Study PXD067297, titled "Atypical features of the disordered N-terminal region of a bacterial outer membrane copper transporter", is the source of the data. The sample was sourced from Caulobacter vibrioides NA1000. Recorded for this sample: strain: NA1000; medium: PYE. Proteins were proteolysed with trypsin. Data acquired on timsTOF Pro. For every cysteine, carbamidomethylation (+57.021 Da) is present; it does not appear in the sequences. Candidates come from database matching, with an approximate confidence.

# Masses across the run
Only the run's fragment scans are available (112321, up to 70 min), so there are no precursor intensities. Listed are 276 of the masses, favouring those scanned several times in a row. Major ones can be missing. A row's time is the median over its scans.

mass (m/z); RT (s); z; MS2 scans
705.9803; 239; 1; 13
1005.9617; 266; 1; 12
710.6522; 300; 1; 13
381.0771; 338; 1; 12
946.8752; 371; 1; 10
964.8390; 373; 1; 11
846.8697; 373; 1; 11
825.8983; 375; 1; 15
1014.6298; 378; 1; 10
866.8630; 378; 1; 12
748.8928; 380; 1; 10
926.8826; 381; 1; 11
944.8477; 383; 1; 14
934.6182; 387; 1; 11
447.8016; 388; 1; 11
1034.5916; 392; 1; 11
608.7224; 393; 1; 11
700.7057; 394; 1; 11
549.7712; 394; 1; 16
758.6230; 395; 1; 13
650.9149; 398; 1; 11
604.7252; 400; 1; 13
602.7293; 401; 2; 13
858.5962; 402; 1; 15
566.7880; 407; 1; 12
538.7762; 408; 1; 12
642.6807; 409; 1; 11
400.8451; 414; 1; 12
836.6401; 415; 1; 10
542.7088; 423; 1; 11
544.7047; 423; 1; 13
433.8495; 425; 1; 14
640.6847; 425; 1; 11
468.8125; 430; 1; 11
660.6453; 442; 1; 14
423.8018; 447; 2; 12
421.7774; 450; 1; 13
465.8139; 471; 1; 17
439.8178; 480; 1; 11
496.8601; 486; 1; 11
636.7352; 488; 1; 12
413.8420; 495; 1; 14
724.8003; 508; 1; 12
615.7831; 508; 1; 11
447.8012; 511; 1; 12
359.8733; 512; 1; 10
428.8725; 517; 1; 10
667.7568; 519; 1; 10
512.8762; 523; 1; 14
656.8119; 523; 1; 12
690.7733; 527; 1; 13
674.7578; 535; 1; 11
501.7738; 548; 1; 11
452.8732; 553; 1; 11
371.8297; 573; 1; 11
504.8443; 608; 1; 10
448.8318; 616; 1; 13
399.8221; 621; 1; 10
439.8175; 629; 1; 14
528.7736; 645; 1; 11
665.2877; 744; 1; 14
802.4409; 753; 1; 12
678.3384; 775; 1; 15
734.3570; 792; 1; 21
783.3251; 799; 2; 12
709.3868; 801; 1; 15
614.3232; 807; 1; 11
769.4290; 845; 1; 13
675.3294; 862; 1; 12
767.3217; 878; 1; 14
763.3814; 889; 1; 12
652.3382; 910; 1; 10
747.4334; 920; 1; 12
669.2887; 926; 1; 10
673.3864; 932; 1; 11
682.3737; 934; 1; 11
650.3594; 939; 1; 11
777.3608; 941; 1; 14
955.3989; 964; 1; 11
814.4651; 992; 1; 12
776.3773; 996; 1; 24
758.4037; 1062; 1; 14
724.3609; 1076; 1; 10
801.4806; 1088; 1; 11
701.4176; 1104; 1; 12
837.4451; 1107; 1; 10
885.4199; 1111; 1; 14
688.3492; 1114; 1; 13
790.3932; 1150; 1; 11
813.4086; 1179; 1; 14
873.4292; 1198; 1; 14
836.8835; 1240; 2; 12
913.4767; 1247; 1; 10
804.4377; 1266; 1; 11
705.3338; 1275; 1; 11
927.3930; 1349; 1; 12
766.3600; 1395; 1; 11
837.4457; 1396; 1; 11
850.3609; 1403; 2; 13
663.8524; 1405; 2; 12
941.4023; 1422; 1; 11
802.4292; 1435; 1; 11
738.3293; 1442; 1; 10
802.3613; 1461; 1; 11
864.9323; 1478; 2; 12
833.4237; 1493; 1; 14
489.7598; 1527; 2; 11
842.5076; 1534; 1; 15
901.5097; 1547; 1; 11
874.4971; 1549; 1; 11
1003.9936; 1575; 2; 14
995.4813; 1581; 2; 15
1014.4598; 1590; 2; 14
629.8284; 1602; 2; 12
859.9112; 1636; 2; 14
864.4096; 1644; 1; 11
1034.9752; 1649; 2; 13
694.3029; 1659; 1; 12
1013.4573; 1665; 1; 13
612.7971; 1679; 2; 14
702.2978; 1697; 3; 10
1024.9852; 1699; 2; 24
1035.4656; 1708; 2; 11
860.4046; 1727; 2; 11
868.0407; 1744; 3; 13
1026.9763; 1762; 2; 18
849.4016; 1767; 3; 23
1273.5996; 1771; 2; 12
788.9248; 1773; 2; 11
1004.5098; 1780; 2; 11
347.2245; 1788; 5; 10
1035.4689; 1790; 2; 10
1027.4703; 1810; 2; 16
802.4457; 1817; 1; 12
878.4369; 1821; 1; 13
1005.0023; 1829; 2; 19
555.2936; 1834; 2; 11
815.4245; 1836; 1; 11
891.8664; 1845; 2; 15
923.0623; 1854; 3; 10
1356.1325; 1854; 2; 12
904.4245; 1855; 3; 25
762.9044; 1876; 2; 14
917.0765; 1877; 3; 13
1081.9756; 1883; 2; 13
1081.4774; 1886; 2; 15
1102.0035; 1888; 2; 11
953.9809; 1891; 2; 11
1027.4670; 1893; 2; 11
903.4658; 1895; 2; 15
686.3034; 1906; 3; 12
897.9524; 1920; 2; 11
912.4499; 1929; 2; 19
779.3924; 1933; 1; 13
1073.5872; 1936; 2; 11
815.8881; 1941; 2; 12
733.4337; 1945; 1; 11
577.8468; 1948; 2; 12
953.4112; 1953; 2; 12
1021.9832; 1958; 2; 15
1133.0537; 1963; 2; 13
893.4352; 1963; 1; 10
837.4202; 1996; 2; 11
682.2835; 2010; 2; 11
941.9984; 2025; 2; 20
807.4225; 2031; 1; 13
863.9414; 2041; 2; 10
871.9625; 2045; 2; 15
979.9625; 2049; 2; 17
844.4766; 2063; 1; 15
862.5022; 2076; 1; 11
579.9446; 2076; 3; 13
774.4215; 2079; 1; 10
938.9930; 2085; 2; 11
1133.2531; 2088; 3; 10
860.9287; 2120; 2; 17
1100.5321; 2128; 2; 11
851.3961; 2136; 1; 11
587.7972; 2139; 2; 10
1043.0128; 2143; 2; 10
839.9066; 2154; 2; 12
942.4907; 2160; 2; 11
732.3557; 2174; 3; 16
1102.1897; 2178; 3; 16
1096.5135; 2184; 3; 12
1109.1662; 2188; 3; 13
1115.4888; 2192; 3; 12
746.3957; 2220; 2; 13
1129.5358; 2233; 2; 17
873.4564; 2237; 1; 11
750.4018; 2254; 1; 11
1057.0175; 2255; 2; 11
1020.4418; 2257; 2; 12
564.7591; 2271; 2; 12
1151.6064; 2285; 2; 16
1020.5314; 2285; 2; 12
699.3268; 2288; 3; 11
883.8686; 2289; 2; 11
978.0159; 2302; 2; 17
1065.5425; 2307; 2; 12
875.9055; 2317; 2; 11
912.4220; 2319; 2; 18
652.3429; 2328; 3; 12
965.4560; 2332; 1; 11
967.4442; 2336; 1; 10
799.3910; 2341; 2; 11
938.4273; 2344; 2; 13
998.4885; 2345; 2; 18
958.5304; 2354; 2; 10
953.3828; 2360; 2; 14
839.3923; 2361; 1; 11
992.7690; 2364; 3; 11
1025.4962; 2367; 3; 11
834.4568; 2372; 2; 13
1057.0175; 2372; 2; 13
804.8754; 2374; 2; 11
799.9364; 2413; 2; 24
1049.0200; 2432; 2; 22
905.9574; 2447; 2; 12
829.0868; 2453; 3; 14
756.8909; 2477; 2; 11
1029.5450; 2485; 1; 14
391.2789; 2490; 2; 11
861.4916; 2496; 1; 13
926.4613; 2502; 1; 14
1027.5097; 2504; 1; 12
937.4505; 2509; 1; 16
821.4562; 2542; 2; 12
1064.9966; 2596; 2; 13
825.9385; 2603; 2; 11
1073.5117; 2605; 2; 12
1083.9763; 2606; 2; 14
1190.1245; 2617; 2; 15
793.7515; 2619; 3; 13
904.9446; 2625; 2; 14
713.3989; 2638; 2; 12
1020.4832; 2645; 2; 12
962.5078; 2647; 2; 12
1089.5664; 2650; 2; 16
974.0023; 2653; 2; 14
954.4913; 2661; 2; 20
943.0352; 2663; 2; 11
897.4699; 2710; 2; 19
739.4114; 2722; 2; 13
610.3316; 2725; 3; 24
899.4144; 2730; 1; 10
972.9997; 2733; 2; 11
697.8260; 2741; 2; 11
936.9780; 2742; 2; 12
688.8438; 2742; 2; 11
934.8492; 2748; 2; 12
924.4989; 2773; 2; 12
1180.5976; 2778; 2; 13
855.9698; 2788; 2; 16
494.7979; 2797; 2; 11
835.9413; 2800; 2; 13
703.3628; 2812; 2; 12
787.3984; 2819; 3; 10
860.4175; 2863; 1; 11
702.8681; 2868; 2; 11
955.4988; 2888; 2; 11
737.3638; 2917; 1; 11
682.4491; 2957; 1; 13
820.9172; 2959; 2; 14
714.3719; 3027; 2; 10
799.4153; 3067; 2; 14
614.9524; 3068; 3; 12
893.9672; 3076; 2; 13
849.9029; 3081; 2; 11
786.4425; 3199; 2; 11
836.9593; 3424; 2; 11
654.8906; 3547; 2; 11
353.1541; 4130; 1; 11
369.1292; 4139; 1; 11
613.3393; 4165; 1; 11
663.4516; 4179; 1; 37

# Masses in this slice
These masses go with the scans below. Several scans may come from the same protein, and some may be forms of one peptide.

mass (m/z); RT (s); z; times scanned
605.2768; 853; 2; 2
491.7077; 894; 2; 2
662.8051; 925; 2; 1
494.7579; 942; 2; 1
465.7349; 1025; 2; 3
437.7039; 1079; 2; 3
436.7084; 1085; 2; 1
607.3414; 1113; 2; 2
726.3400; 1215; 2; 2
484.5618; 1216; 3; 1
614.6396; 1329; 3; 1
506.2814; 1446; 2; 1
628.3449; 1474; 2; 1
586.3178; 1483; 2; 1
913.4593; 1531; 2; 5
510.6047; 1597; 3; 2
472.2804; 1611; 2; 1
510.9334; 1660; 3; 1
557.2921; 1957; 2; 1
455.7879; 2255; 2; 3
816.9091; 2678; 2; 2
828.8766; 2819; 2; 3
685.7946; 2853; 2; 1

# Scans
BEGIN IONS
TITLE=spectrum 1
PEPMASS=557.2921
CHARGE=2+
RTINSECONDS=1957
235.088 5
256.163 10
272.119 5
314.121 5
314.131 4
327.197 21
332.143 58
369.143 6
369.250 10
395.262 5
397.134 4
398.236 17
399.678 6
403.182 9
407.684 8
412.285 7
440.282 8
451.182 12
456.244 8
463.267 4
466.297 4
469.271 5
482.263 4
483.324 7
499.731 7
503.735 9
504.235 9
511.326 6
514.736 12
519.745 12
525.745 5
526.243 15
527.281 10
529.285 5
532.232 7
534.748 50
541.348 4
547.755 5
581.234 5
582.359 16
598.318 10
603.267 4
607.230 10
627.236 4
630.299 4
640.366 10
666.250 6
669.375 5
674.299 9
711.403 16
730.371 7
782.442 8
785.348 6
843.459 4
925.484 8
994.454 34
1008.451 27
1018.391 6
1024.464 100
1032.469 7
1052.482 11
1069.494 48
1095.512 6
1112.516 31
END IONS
Ions assigned: 332.143 = y3 +PSE, 403.182 = y4 +A, 532.232 = y5 +E, 603.267 = y6 +A, 674.299 = y7 +A, 256.163 = b3 +AAL, 327.197 = b4 +A, 440.282 = b5 +L, 511.326 = b6 +A, 582.359 = b7 +A, 711.403 = b8 +E, 782.442 = b9 +A, 314.131 = y3-H2O, 369.250 = int ALAL
Peptide matches:
* AALALAAEAPSE [firm]

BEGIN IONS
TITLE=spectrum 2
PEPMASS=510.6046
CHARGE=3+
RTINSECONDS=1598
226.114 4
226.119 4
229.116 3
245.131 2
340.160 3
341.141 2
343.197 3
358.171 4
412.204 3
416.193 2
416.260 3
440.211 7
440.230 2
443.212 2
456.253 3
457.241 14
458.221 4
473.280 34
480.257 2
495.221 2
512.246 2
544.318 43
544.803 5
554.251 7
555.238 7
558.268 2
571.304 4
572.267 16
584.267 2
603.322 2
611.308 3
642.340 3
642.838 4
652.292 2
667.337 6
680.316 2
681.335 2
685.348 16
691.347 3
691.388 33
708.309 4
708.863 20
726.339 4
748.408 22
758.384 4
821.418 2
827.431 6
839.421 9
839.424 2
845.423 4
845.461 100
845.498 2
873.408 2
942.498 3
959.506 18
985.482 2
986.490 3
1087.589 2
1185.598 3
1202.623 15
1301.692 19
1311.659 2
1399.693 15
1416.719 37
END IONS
Ions assigned: 416.260 = y3 +QLR, 473.280 = y4 +G, 544.318 = y5 +A, 691.388 = y6 +F, 748.408 = y7 +G, 845.461 = y8 +P, 959.506 = y9 +N, 480.257 = y9²⁺, 1087.589 = y10 +K, 1202.623 = y11 +D, 1301.692 = y12 +V, 1416.719 = y13 +D, 708.863 = y13²⁺, 229.116 = b2 +ID, 443.212 = b4 +VD, 571.304 = b5 +K, 685.348 = b6 +N, 839.424 = b8 +PG, 986.490 = b9 +F, 456.253 = y4-NH3, 1185.598 = y11-NH3, 642.340 = y12-H2O²⁺, 642.838 = y12-NH3²⁺, 1399.693 = y13-NH3, 667.337 = b6-H2O, 821.418 = b8-H2O, 343.197 = int VDK, 358.171 = int DKN, 416.193 = int NPGF, 457.241 = int VDKN, 458.221 = int DVDK, 558.268 = int PGFAGQ
Peptide matches:
* IDVDKNPGFAGQLR [firm]

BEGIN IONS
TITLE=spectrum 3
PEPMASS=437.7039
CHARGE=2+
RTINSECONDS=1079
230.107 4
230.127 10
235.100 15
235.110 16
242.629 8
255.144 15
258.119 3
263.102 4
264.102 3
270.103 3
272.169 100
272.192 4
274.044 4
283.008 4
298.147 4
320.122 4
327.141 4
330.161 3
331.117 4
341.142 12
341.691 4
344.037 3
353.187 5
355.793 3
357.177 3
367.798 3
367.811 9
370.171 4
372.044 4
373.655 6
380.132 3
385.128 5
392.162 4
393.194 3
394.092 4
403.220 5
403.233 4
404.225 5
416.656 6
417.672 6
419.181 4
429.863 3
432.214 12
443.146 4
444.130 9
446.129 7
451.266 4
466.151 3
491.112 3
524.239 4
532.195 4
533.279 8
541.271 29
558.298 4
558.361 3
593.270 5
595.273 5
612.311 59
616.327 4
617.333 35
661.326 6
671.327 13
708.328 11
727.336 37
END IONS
Ions assigned: 272.169 = y2 +PR, 242.629 = y4²⁺ +PD, 541.271 = y5 +G, 612.311 = y6 +A, 727.336 = y7 +D, 263.102 = b2 +FD, 255.144 = y2-NH3, 370.171 = y3-NH3, 524.239 = y5-NH3, 298.147 = y6-NH3²⁺, 235.110 = a2
Peptide matches:
* FDAGPDPR [firm]

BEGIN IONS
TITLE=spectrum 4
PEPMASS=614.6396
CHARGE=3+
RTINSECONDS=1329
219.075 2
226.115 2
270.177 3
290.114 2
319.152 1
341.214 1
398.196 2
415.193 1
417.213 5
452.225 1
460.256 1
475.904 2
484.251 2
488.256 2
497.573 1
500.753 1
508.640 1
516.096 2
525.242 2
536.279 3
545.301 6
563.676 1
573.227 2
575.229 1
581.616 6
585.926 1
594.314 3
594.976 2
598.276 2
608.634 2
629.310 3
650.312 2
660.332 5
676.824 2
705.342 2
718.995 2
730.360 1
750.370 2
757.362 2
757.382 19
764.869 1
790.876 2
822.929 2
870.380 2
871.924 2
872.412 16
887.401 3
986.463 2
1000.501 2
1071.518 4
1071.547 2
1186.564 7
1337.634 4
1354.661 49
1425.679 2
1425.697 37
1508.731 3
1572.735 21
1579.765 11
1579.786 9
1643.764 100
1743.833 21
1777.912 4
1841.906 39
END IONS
Ions assigned: 545.301 = y5, 660.332 = y6 +D, 757.382 = y7 +P, 872.412 = y8 +D, 1000.501 = y9 +K, 500.753 = y9²⁺, 1071.547 = y10 +A, 536.279 = y10²⁺, 1186.564 = y11 +D, 629.310 = y12²⁺ +A, 1354.661 = y13 +P, 1425.697 = y14 +A, 1572.735 = y15 +M[Oxidation], 1643.764 = y16 +A, 871.924 = y17²⁺ +V, 581.616 = y17³⁺, 270.177 = b3 +VVA, 417.213 = b4 +M[Oxidation], 488.256 = b5 +A, 415.193 = y4-NH3, 1337.634 = y13-NH3, 1508.731 = y15-CH4SO, 1579.765 = y16-CH4SO, 460.256 = a5, 608.634 = precursor-H2O³⁺, 1841.906 = precursor
Peptide matches:
* VVAM[Oxidation]APADAKDPDLDAAR [firm]

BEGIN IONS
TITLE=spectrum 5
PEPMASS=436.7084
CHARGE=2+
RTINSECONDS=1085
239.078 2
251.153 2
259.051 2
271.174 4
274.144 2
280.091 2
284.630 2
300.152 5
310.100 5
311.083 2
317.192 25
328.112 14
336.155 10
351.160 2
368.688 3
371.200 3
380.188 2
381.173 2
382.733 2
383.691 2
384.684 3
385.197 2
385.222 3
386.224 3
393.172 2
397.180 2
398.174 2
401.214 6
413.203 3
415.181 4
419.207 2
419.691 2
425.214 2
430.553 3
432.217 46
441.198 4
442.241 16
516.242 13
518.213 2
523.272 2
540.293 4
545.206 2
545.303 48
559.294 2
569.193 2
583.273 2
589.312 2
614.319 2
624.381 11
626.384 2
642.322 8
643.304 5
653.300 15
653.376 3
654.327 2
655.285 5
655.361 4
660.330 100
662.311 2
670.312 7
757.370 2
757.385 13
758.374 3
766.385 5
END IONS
Against scan 4, the neutral mass is about 969.49 Da lighter. Shared peaks include that scan's y5, y6 and y7.
Ions assigned: 317.192 = y3 +AAR, 432.217 = y4 +D, 545.303 = y5 +L, 660.330 = y6 +D, 757.385 = y7 +P, 328.112 = b3 +DPD, 441.198 = b4 +L, 642.322 = y6-H2O, 643.304 = y6-NH3, 310.100 = b3-H2O, 413.203 = a4, 300.152 = int LDA, 415.181 = int DLDA, 583.273 = int PDLDAA
Peptide matches:
* DPDLDAAR [firm]

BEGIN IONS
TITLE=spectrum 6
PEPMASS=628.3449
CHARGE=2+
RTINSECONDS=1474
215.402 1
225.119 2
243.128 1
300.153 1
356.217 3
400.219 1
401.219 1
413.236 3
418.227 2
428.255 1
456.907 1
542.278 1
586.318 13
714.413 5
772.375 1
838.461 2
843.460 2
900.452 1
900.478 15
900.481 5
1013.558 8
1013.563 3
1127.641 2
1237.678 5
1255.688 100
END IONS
Ions assigned: 418.227 = y4, 586.318 = y6 +PA, 714.413 = y7 +K, 843.460 = y8 +E, 900.478 = y9 +G, 1013.563 = y10 +I, 356.217 = b3 +[Acetyl]-SLI, 413.236 = b4 +G, 542.278 = b5 +E, 838.461 = b8 +KPA, 400.219 = y4-H2O, 225.119 = b2-H2O, 1255.688 = precursor, 300.153 = int IGE
Peptide matches:
* [Acetyl]-SLIGEKPAPSSK [firm]

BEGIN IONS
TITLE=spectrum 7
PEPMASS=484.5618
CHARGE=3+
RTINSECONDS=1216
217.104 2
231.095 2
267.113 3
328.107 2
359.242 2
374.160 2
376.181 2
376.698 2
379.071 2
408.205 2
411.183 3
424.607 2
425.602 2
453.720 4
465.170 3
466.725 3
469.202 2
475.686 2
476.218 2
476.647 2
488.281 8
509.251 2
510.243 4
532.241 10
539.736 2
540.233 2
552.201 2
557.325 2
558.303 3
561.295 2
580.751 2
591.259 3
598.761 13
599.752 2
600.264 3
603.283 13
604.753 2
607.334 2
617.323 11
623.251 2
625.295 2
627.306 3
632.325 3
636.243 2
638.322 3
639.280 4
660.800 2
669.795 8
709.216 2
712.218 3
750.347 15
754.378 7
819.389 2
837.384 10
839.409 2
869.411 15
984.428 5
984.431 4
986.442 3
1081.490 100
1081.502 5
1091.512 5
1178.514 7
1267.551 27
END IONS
Ions assigned: 488.281 = y4, 617.323 = y5 +E, 754.378 = y6 +H, 869.411 = y7 +D, 984.431 = y8 +D, 1081.490 = y9 +P, 598.761 = y10²⁺ +D, 1267.551 = y11 +A, 669.795 = y12²⁺ +A, 532.241 = y9-H2O²⁺, 1178.514 = y10-H2O, 660.800 = y12-H2O²⁺, 465.170 = int PDDH
Peptide matches:
* LAADPDDHEARLE [firm]

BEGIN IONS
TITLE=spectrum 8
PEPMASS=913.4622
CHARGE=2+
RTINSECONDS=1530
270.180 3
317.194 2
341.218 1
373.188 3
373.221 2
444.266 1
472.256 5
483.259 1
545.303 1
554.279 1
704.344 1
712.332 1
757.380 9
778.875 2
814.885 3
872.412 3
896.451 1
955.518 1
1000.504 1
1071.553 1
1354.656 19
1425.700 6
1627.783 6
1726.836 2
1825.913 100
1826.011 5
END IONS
Against scan 4, this peptide measures about 15.99 Da lighter. Shared peaks include that scan's b3, y5, y7, y8, y9, y10, y13 and y14. Moved by the same mass: that scan's y16 to 1627.783.
Ions assigned: 317.194 = y3 +AAR, 545.303 = y5 +LD, 757.380 = y7 +PD, 872.412 = y8 +D, 1000.504 = y9 +K, 1071.553 = y10 +A, 1354.656 = y13 +PAD, 1425.700 = y14 +A, 778.875 = y15²⁺ +M, 1627.783 = y16 +A, 1726.836 = y17 +V, 270.180 = b3 +VVA, 472.256 = b5 +MA, 704.344 = y14-H2O²⁺, 444.266 = a5, 1825.913 = precursor, 373.188 = int VAMA, 483.259 = int PADAK
Peptide matches:
* VVAMAPADAKDPDLDAAR [firm]

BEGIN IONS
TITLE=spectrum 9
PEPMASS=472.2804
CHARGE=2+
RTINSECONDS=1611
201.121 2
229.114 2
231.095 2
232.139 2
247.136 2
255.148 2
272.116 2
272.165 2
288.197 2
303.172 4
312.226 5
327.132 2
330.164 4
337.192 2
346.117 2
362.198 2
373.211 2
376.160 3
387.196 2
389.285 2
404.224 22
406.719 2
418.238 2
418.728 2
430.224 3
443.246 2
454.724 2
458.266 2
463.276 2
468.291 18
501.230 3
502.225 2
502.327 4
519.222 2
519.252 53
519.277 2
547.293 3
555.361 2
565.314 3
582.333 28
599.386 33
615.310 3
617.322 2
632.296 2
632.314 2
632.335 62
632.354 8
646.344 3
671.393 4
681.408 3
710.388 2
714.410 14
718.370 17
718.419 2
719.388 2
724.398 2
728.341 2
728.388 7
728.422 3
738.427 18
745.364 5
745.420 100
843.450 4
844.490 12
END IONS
Ions assigned: 232.139 = y2 +GR, 303.172 = y3 +A, 404.224 = y4 +T, 519.252 = y5 +D, 632.335 = y6 +I, 745.420 = y7 +L, 373.211 = y7²⁺, 844.490 = y8 +V, 312.226 = b3 +VVL, 387.196 = y4-NH3, 502.225 = y5-NH3, 615.310 = y6-NH3, 728.388 = y7-NH3, 463.276 = precursor-H2O²⁺, 330.164 = int IDT, 443.246 = int LIDT
Peptide matches:
* VVLIDTAGR [firm]

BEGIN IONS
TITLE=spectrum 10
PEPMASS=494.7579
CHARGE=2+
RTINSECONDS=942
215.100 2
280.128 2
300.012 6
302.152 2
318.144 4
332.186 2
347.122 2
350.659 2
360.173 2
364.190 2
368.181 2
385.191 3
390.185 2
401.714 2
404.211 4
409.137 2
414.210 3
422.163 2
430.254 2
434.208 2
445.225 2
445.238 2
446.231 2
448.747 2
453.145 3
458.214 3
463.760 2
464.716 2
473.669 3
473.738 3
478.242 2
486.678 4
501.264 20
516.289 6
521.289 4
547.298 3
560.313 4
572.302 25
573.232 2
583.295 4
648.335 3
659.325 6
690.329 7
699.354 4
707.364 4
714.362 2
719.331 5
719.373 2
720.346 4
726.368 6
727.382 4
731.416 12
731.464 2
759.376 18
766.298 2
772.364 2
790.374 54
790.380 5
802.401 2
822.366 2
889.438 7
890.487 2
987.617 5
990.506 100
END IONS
Against scan 4, this peptide measures about 853.40 Da lighter. Shifted by that mass, divided by the ion's charge: that scan's y13 to 501.264 (y5 here), y14 to 572.302 (y6 here), y15 to 719.331 (y7 here), y16 to 790.374 (y8 here), y17²⁺ to 445.225 (y9²⁺ here).
Ions assigned: 404.211 = y4, 501.264 = y5 +P, 572.302 = y6 +A, 719.331 = y7 +M[Oxidation], 360.173 = y7²⁺, 790.374 = y8 +A, 889.438 = y9 +V, 445.225 = y9²⁺, 772.364 = y8-H2O, 707.364 = b8-CH4SO, 318.144 = int VAM[Oxidation]
Peptide matches:
* VVAM[Oxidation]APADAK [firm]

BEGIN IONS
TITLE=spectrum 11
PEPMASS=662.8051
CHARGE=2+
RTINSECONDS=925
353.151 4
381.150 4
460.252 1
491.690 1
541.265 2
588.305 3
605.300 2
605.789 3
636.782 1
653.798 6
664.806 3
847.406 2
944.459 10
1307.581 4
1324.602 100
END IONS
Ions assigned: 460.252 = y4, 588.305 = y6 +GA, 847.406 = y8 +CV, 944.459 = y9 +P, 541.265 = y10²⁺ +H, 605.300 = y12²⁺ +GA, 381.150 = b4, 653.798 = precursor-H2O²⁺, 1324.602 = precursor
Peptide matches:
* DGAHPCVGATPSR [firm]

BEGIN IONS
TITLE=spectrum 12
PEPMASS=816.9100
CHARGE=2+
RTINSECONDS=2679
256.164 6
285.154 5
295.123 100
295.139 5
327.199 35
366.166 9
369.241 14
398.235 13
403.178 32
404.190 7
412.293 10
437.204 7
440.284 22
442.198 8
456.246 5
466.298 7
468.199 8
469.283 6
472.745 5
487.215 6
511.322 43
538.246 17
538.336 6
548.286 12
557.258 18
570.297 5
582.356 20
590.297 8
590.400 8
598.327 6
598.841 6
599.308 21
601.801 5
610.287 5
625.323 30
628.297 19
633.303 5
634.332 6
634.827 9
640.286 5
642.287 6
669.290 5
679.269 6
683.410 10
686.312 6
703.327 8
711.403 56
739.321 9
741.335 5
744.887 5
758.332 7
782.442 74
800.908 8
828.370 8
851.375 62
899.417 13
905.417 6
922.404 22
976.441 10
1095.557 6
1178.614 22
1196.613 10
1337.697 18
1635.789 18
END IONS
Against scan 1, the neutral mass is about 519.24 Da heavier. Recurring here: scan 1's b3, b4, b5, b6, b7, b8 and b9. Shifted by that mass: that scan's y3 to 851.375 (y8 here), y4 to 922.404 (y9 here).
Ions assigned: 295.123 = y2 +FE, 366.166 = y3 +A, 437.204 = y4 +A, 538.246 = y5 +T, 851.375 = y8 +PSE, 922.404 = y9 +A, 256.164 = b3 +AAL, 327.199 = b4 +A, 440.284 = b5 +L, 511.322 = b6 +A, 582.356 = b7 +A, 711.403 = b8 +E, 782.442 = b9 +A, 1095.557 = b12 +PSE, 1196.613 = b13 +T, 1178.614 = b13-H2O, 412.293 = a5, 683.410 = a8
Peptide matches:
* AALALAAEAPSETAAFE [firm]

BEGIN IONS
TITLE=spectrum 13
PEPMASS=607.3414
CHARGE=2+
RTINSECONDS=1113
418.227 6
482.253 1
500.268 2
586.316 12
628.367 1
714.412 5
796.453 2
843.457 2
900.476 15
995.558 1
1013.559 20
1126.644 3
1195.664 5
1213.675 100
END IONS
Relative to scan 6, this peptide measures about 42.01 Da lighter. The peaks in common include that scan's y4, y6, y7, y8, y9 and y10. Shifted by that mass: scan 6's b5 to 500.268, b8 to 796.453.
Ions assigned: 418.227 = y4, 586.316 = y6 +PA, 714.412 = y7 +K, 843.457 = y8 +E, 900.476 = y9 +G, 1013.559 = y10 +I, 1126.644 = y11 +L, 500.268 = b5, 628.367 = b6 +K, 796.453 = b8 +PA, 995.558 = y10-H2O, 482.253 = b5-H2O, 1213.675 = precursor
Peptide matches:
* SLIGEKPAPSSK [firm]

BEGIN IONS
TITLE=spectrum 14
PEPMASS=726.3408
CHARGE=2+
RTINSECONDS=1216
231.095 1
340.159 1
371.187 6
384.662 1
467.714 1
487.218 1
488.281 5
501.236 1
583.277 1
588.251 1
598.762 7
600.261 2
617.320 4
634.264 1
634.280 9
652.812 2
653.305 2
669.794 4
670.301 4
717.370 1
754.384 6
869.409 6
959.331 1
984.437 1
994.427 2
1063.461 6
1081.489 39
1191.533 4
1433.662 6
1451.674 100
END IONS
Same neutral mass as scan 7, at another charge and at about the same time. Shared peaks include that scan's y4, y5, y6, y7, y8, y9, y10²⁺ and y12²⁺.
Ions assigned: 488.281 = y4, 617.320 = y5 +E, 754.384 = y6 +H, 869.409 = y7 +D, 984.437 = y8 +D, 1081.489 = y9 +P, 598.762 = y10²⁺ +D, 634.280 = y11²⁺ +A, 669.794 = y12²⁺ +A, 371.187 = b4, 583.277 = b6 +PD, 1191.533 = b11, 652.812 = b12²⁺ +L, 1451.674 = precursor, 670.301 = y12²⁺ 13C
Peptide matches:
* LAADPDDHEARLE [firm]

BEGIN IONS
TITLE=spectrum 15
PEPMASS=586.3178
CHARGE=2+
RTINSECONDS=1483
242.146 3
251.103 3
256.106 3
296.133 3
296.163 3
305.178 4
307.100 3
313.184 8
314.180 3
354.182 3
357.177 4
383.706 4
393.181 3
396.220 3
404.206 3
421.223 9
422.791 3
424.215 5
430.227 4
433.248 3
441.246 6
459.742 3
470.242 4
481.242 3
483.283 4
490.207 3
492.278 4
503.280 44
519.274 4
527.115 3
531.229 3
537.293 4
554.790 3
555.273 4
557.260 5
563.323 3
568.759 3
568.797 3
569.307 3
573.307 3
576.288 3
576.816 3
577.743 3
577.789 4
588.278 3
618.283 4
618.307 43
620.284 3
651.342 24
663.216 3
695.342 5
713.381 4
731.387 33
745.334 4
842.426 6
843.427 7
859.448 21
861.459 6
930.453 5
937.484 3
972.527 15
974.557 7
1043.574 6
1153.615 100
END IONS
Ions assigned: 305.178 = y3 +SAK, 503.280 = y5 +PT, 618.307 = y6 +D, 731.387 = y7 +I, 859.448 = y8 +Q, 430.227 = y8²⁺, 972.527 = y9 +L, 1043.574 = y10 +A, 313.184 = b3 +QAL, 441.246 = b4 +Q, 713.381 = y7-H2O, 842.426 = y8-NH3, 421.223 = y8-H2O²⁺, 296.163 = b3-NH3, 424.215 = b4-NH3, 537.293 = b5-NH3, 651.342 = b6-H2O, 357.177 = int QID, 843.427 = y8-NH3 13C
Peptide matches:
* QALQIDPTSAK [firm]

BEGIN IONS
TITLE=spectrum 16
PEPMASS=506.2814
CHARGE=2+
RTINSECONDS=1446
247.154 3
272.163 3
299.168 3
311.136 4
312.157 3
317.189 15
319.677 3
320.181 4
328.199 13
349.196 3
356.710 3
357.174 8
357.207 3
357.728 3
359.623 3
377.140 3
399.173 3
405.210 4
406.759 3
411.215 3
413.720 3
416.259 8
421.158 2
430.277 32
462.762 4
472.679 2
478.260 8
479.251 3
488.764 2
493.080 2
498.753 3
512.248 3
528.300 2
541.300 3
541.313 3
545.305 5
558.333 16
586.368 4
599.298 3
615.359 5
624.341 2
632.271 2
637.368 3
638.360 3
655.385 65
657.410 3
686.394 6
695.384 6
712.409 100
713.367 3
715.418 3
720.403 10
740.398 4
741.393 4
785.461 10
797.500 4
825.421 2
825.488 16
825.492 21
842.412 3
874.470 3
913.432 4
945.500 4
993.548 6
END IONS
Ions assigned: 317.189 = y3 +AAR, 430.277 = y4 +I, 558.333 = y5 +Q, 655.385 = y6 +P, 328.199 = y6²⁺, 712.409 = y7 +G, 356.710 = y7²⁺, 825.492 = y8 +L, 357.174 = b4, 695.384 = b7 +PQI, 541.313 = y5-NH3, 638.360 = y6-NH3, 272.163 = a3
Peptide matches:
* ADLGPQIAAR [firm]

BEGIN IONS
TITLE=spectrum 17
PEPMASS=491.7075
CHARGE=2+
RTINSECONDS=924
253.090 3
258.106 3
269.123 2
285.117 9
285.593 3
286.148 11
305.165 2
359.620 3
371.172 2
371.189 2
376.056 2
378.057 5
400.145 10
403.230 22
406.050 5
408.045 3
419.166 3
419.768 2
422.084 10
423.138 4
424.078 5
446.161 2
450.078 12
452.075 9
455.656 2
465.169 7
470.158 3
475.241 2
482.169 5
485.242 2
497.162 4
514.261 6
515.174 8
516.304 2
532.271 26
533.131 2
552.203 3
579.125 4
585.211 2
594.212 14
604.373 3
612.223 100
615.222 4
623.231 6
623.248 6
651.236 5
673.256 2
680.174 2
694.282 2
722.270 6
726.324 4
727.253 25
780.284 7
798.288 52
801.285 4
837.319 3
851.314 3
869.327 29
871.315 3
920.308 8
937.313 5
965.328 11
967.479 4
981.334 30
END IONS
Compared with scan 7, the neutral mass is about 469.26 Da lighter. Shifted by that mass: scan 7's y6 to 285.117 (y2 here), y7 to 400.145 (y3 here), y8 to 515.174 (y4 here), y9 to 612.223 (y5 here), y11 to 798.288 (y7 here).
Ions assigned: 285.117 = y2 +HE, 400.145 = y3 +D, 515.174 = y4 +D, 612.223 = y5 +P, 727.253 = y6 +D, 798.288 = y7 +A, 869.327 = y8 +A, 371.189 = b4, 497.162 = y4-H2O, 594.212 = y5-H2O, 780.284 = y7-H2O, 851.314 = y8-H2O, 253.090 = int DH, 258.106 = int AAD, 465.169 = int PDDH
Peptide matches:
* LAADPDDHE [firm]

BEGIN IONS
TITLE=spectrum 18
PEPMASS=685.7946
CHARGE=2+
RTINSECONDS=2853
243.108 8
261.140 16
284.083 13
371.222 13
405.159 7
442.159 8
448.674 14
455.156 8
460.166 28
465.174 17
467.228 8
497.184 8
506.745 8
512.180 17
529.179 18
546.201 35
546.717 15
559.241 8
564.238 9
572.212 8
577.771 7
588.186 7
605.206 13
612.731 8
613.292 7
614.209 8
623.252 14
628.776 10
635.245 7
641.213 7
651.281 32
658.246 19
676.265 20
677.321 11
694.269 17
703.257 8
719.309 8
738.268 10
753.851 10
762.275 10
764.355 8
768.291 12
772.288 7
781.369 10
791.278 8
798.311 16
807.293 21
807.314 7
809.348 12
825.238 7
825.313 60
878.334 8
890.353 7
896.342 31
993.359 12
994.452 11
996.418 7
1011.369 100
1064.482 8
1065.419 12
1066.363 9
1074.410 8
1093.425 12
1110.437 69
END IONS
Ions assigned: 261.140 = y2 +IE, 677.321 = y6, 460.166 = b5, 694.269 = b7 +SF, 825.313 = b8 +M, 896.342 = b9 +A, 1011.369 = b10 +D, 1110.437 = b11 +V, 442.159 = b5-H2O, 529.179 = b6-H2O, 676.265 = b7-H2O, 807.293 = b8-H2O, 878.334 = b9-H2O, 993.359 = b10-H2O
Peptide matches:
* DGTDASFMADVIE [firm]

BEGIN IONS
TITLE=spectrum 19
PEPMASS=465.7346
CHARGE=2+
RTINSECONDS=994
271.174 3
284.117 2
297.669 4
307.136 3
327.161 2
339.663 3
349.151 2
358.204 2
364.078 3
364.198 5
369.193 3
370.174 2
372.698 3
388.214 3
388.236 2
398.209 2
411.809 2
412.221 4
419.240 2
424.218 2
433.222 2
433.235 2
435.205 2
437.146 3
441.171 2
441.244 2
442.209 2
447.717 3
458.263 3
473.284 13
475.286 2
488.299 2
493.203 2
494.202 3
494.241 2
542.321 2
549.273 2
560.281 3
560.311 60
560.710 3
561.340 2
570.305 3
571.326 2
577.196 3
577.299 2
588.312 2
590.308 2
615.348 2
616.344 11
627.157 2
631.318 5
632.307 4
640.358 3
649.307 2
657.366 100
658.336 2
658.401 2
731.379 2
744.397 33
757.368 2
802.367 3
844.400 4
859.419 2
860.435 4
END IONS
Ions assigned: 473.284 = y4, 560.311 = y5 +S, 657.366 = y6 +P, 744.397 = y7 +S, 372.698 = y7²⁺, 859.419 = y8 +D, 271.174 = y2-NH3
Peptide matches:
* ADSPSANLR [firm]

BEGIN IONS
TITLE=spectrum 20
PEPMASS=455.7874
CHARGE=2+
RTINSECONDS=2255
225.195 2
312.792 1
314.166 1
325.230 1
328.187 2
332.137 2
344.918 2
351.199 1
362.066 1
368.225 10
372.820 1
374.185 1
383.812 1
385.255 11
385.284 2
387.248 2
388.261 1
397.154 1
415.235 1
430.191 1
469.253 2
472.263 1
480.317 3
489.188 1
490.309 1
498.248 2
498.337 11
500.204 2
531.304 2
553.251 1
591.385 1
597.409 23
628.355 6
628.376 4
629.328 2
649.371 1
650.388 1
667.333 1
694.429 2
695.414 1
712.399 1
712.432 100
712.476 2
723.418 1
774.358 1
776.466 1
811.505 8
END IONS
Ions assigned: 385.255 = y3 +PLR, 498.337 = y4 +L, 597.409 = y5 +V, 712.432 = y6 +D, 811.505 = y7 +V, 314.166 = b3 +VVD, 368.225 = y3-NH3, 694.429 = y6-H2O, 695.414 = y6-NH3, 328.187 = int DVL
Peptide matches:
* VVDVLPLR [firm]

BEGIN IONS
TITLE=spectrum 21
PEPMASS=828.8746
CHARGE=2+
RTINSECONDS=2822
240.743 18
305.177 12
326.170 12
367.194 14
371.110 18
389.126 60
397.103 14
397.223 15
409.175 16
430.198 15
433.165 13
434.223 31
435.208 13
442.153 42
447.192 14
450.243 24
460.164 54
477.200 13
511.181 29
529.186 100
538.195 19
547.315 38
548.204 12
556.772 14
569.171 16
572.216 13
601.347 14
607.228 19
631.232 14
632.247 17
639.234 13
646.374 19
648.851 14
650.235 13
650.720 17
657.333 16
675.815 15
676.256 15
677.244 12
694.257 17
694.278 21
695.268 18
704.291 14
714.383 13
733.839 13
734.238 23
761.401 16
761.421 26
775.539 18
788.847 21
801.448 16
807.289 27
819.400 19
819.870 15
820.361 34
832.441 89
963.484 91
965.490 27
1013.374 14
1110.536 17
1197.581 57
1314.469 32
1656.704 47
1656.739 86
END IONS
Relative to scan 18, the neutral mass is about 286.16 Da heavier. The peaks in common include that scan's b5 and b7. Shifted by that mass: that scan's y6 to 963.484 (y9 here).
Ions assigned: 305.177 = y3 +ASK, 434.223 = y4 +E, 547.315 = y5 +I, 646.374 = y6 +V, 761.401 = y7 +D, 832.441 = y8 +A, 963.484 = y9 +M, 1110.536 = y10 +F, 1197.581 = y11 +S, 389.126 = b4, 460.164 = b5 +A, 694.278 = b7 +SF, 733.839 = y14-H2O²⁺, 442.153 = b5-H2O, 529.186 = b6-H2O, 676.256 = b7-H2O, 807.289 = b8-H2O, 819.870 = precursor-H2O²⁺, 820.361 = precursor-NH3²⁺, 1656.739 = precursor
Peptide matches:
* DGTDASFMADVIEASK [firm]

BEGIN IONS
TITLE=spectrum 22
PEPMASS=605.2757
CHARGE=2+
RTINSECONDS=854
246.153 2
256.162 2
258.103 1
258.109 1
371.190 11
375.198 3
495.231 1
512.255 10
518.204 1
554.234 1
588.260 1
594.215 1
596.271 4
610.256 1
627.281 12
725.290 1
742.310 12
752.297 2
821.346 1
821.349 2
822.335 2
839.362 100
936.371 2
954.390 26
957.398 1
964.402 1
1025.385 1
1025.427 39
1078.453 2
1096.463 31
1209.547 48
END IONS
Relative to scan 17, this peptide measures about 227.14 Da heavier. Shared peaks include that scan's b4. Shifted by that mass: scan 17's y2 to 512.255 (y4 here), y3 to 627.281 (y5 here), y4 to 742.310 (y6 here), y5 to 839.362 (y7 here), y6 to 954.390 (y8 here).
Ions assigned: 246.153 = y2 +AR, 375.198 = y3 +E, 512.255 = y4 +H, 627.281 = y5 +D, 742.310 = y6 +D, 839.362 = y7 +P, 954.390 = y8 +D, 1025.427 = y9 +A, 1096.463 = y10 +A, 256.162 = b3 +LAA, 371.190 = b4 +D, 964.402 = b9, 495.231 = y4-NH3, 610.256 = y5-NH3, 725.290 = y6-NH3, 821.349 = y7-H2O, 822.335 = y7-NH3, 936.371 = y8-H2O, 1078.453 = y10-H2O, 596.271 = precursor-H2O²⁺, 1209.547 = precursor, 258.109 = int AAD, 594.215 = int PDDHE
Peptide matches:
* LAADPDDHEAR [firm]

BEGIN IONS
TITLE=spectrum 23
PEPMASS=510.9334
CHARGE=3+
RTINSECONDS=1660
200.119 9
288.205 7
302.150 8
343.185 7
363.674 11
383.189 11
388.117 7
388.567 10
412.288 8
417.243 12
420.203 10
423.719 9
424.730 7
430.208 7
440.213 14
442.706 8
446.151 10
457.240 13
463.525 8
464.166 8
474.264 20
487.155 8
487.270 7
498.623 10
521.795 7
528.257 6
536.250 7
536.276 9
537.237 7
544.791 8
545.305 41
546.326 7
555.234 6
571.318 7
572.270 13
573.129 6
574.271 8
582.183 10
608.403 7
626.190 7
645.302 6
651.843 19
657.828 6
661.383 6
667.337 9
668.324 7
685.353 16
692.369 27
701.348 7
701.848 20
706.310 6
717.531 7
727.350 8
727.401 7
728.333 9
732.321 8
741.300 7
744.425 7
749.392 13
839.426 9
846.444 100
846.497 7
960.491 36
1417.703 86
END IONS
Relative to scan 2, this peptide measures about 0.99 Da heavier. Shared peaks include that scan's b5, b6 and b8. Moved by the same mass: scan 2's y3 to 417.243, y4 to 474.264, y5 to 545.305, y6 to 692.369, y7 to 749.392.
Ions assigned: 288.205 = y2 +LR, 417.243 = y3 +Q[Deamidated], 474.264 = y4 +G, 545.305 = y5 +A, 692.369 = y6 +F, 749.392 = y7 +G, 846.444 = y8 +P, 423.719 = y8²⁺, 960.491 = y9 +N, 544.791 = y10²⁺ +K, 651.843 = y12²⁺ +VD, 1417.703 = y13 +D, 571.318 = b5, 685.353 = b6 +N, 343.185 = b6²⁺, 839.426 = b8 +PG, 457.240 = y4-NH3, 536.276 = y10-NH3²⁺, 667.337 = b6-H2O, 668.324 = b6-NH3, 383.189 = b7-NH3²⁺, 302.150 = int PGF, 430.208 = int PGFAG
Peptide matches:
* IDVDKNPGFAGQ[Deamidated]LR [firm]

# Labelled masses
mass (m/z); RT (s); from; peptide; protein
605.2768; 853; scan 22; LAADPDDHEAR; Thioredoxin (A0A0H3C5Z7)
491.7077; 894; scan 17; LAADPDDHE; Thioredoxin (A0A0H3C5Z7)
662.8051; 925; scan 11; DGAHPCVGATPSR; Uncharacterized protein (A0A0H3C3U6)
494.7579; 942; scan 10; VVAM[Oxidation]APADAK; Thioredoxin (A0A0H3C5Z7)
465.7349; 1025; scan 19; ADSPSANLR; Molybdopterin molybdenumtransferase (A0A0H3CCZ0)
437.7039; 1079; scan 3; FDAGPDPR; Molybdopterin molybdenumtransferase (A0A0H3CCZ0)
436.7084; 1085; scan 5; DPDLDAAR; Thioredoxin (A0A0H3C5Z7)
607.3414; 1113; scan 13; SLIGEKPAPSSK; Thioredoxin (A0A0H3C5Z7)
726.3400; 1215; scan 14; LAADPDDHEARLE; Thioredoxin (A0A0H3C5Z7)
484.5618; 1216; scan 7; LAADPDDHEARLE; Thioredoxin (A0A0H3C5Z7)
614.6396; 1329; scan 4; VVAM[Oxidation]APADAKDPDLDAAR; Thioredoxin (A0A0H3C5Z7)
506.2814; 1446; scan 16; ADLGPQIAAR; ftsY
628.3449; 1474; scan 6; [Acetyl]-SLIGEKPAPSSK; Thioredoxin (A0A0H3C5Z7)
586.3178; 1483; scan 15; QALQIDPTSAK; Thioredoxin (A0A0H3C5Z7)
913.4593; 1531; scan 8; VVAMAPADAKDPDLDAAR; Thioredoxin (A0A0H3C5Z7)
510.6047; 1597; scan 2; IDVDKNPGFAGQLR; Thioredoxin (A0A0H3C5Z7)
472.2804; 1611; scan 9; VVLIDTAGR; ftsY
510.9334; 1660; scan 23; IDVDKNPGFAGQ[Deamidated]LR; Thioredoxin (A0A0H3C5Z7)
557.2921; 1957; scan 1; AALALAAEAPSE; Thioredoxin (A0A0H3C5Z7)
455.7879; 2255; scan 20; VVDVLPLR; Molybdopterin molybdenumtransferase (A0A0H3CCZ0)
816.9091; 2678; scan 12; AALALAAEAPSETAAFE; Thioredoxin (A0A0H3C5Z7)
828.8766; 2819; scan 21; DGTDASFMADVIEASK; Thioredoxin (A0A0H3C5Z7)
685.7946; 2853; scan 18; DGTDASFMADVIE; Thioredoxin (A0A0H3C5Z7)

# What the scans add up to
- Scans 1, 2, 4, 5, 6, 7, 8, 10, 12, 13, 14, 15, 17, 18, 21, 22 and 23: 13 peptides of Thioredoxin (CCNA_00109, A0A0H3C5Z7). These scans cover residues 2-13, 19-34, 73-86, 155-165, 186-220 and 223-235 of its 299 residues.
- Scans 3, 19 and 20: 3 peptides of Molybdopterin molybdenumtransferase (CCNA_03315, A0A0H3CCZ0). These scans cover residues 2-10, 129-136 and 399-406 of its 408 residues.
- Scans 9 and 16: 2 peptides of Signal recognition particle receptor FtsY (ftsY, A0A0H3CEE0). These scans cover residues 54-63 and 194-202 of its 313 residues.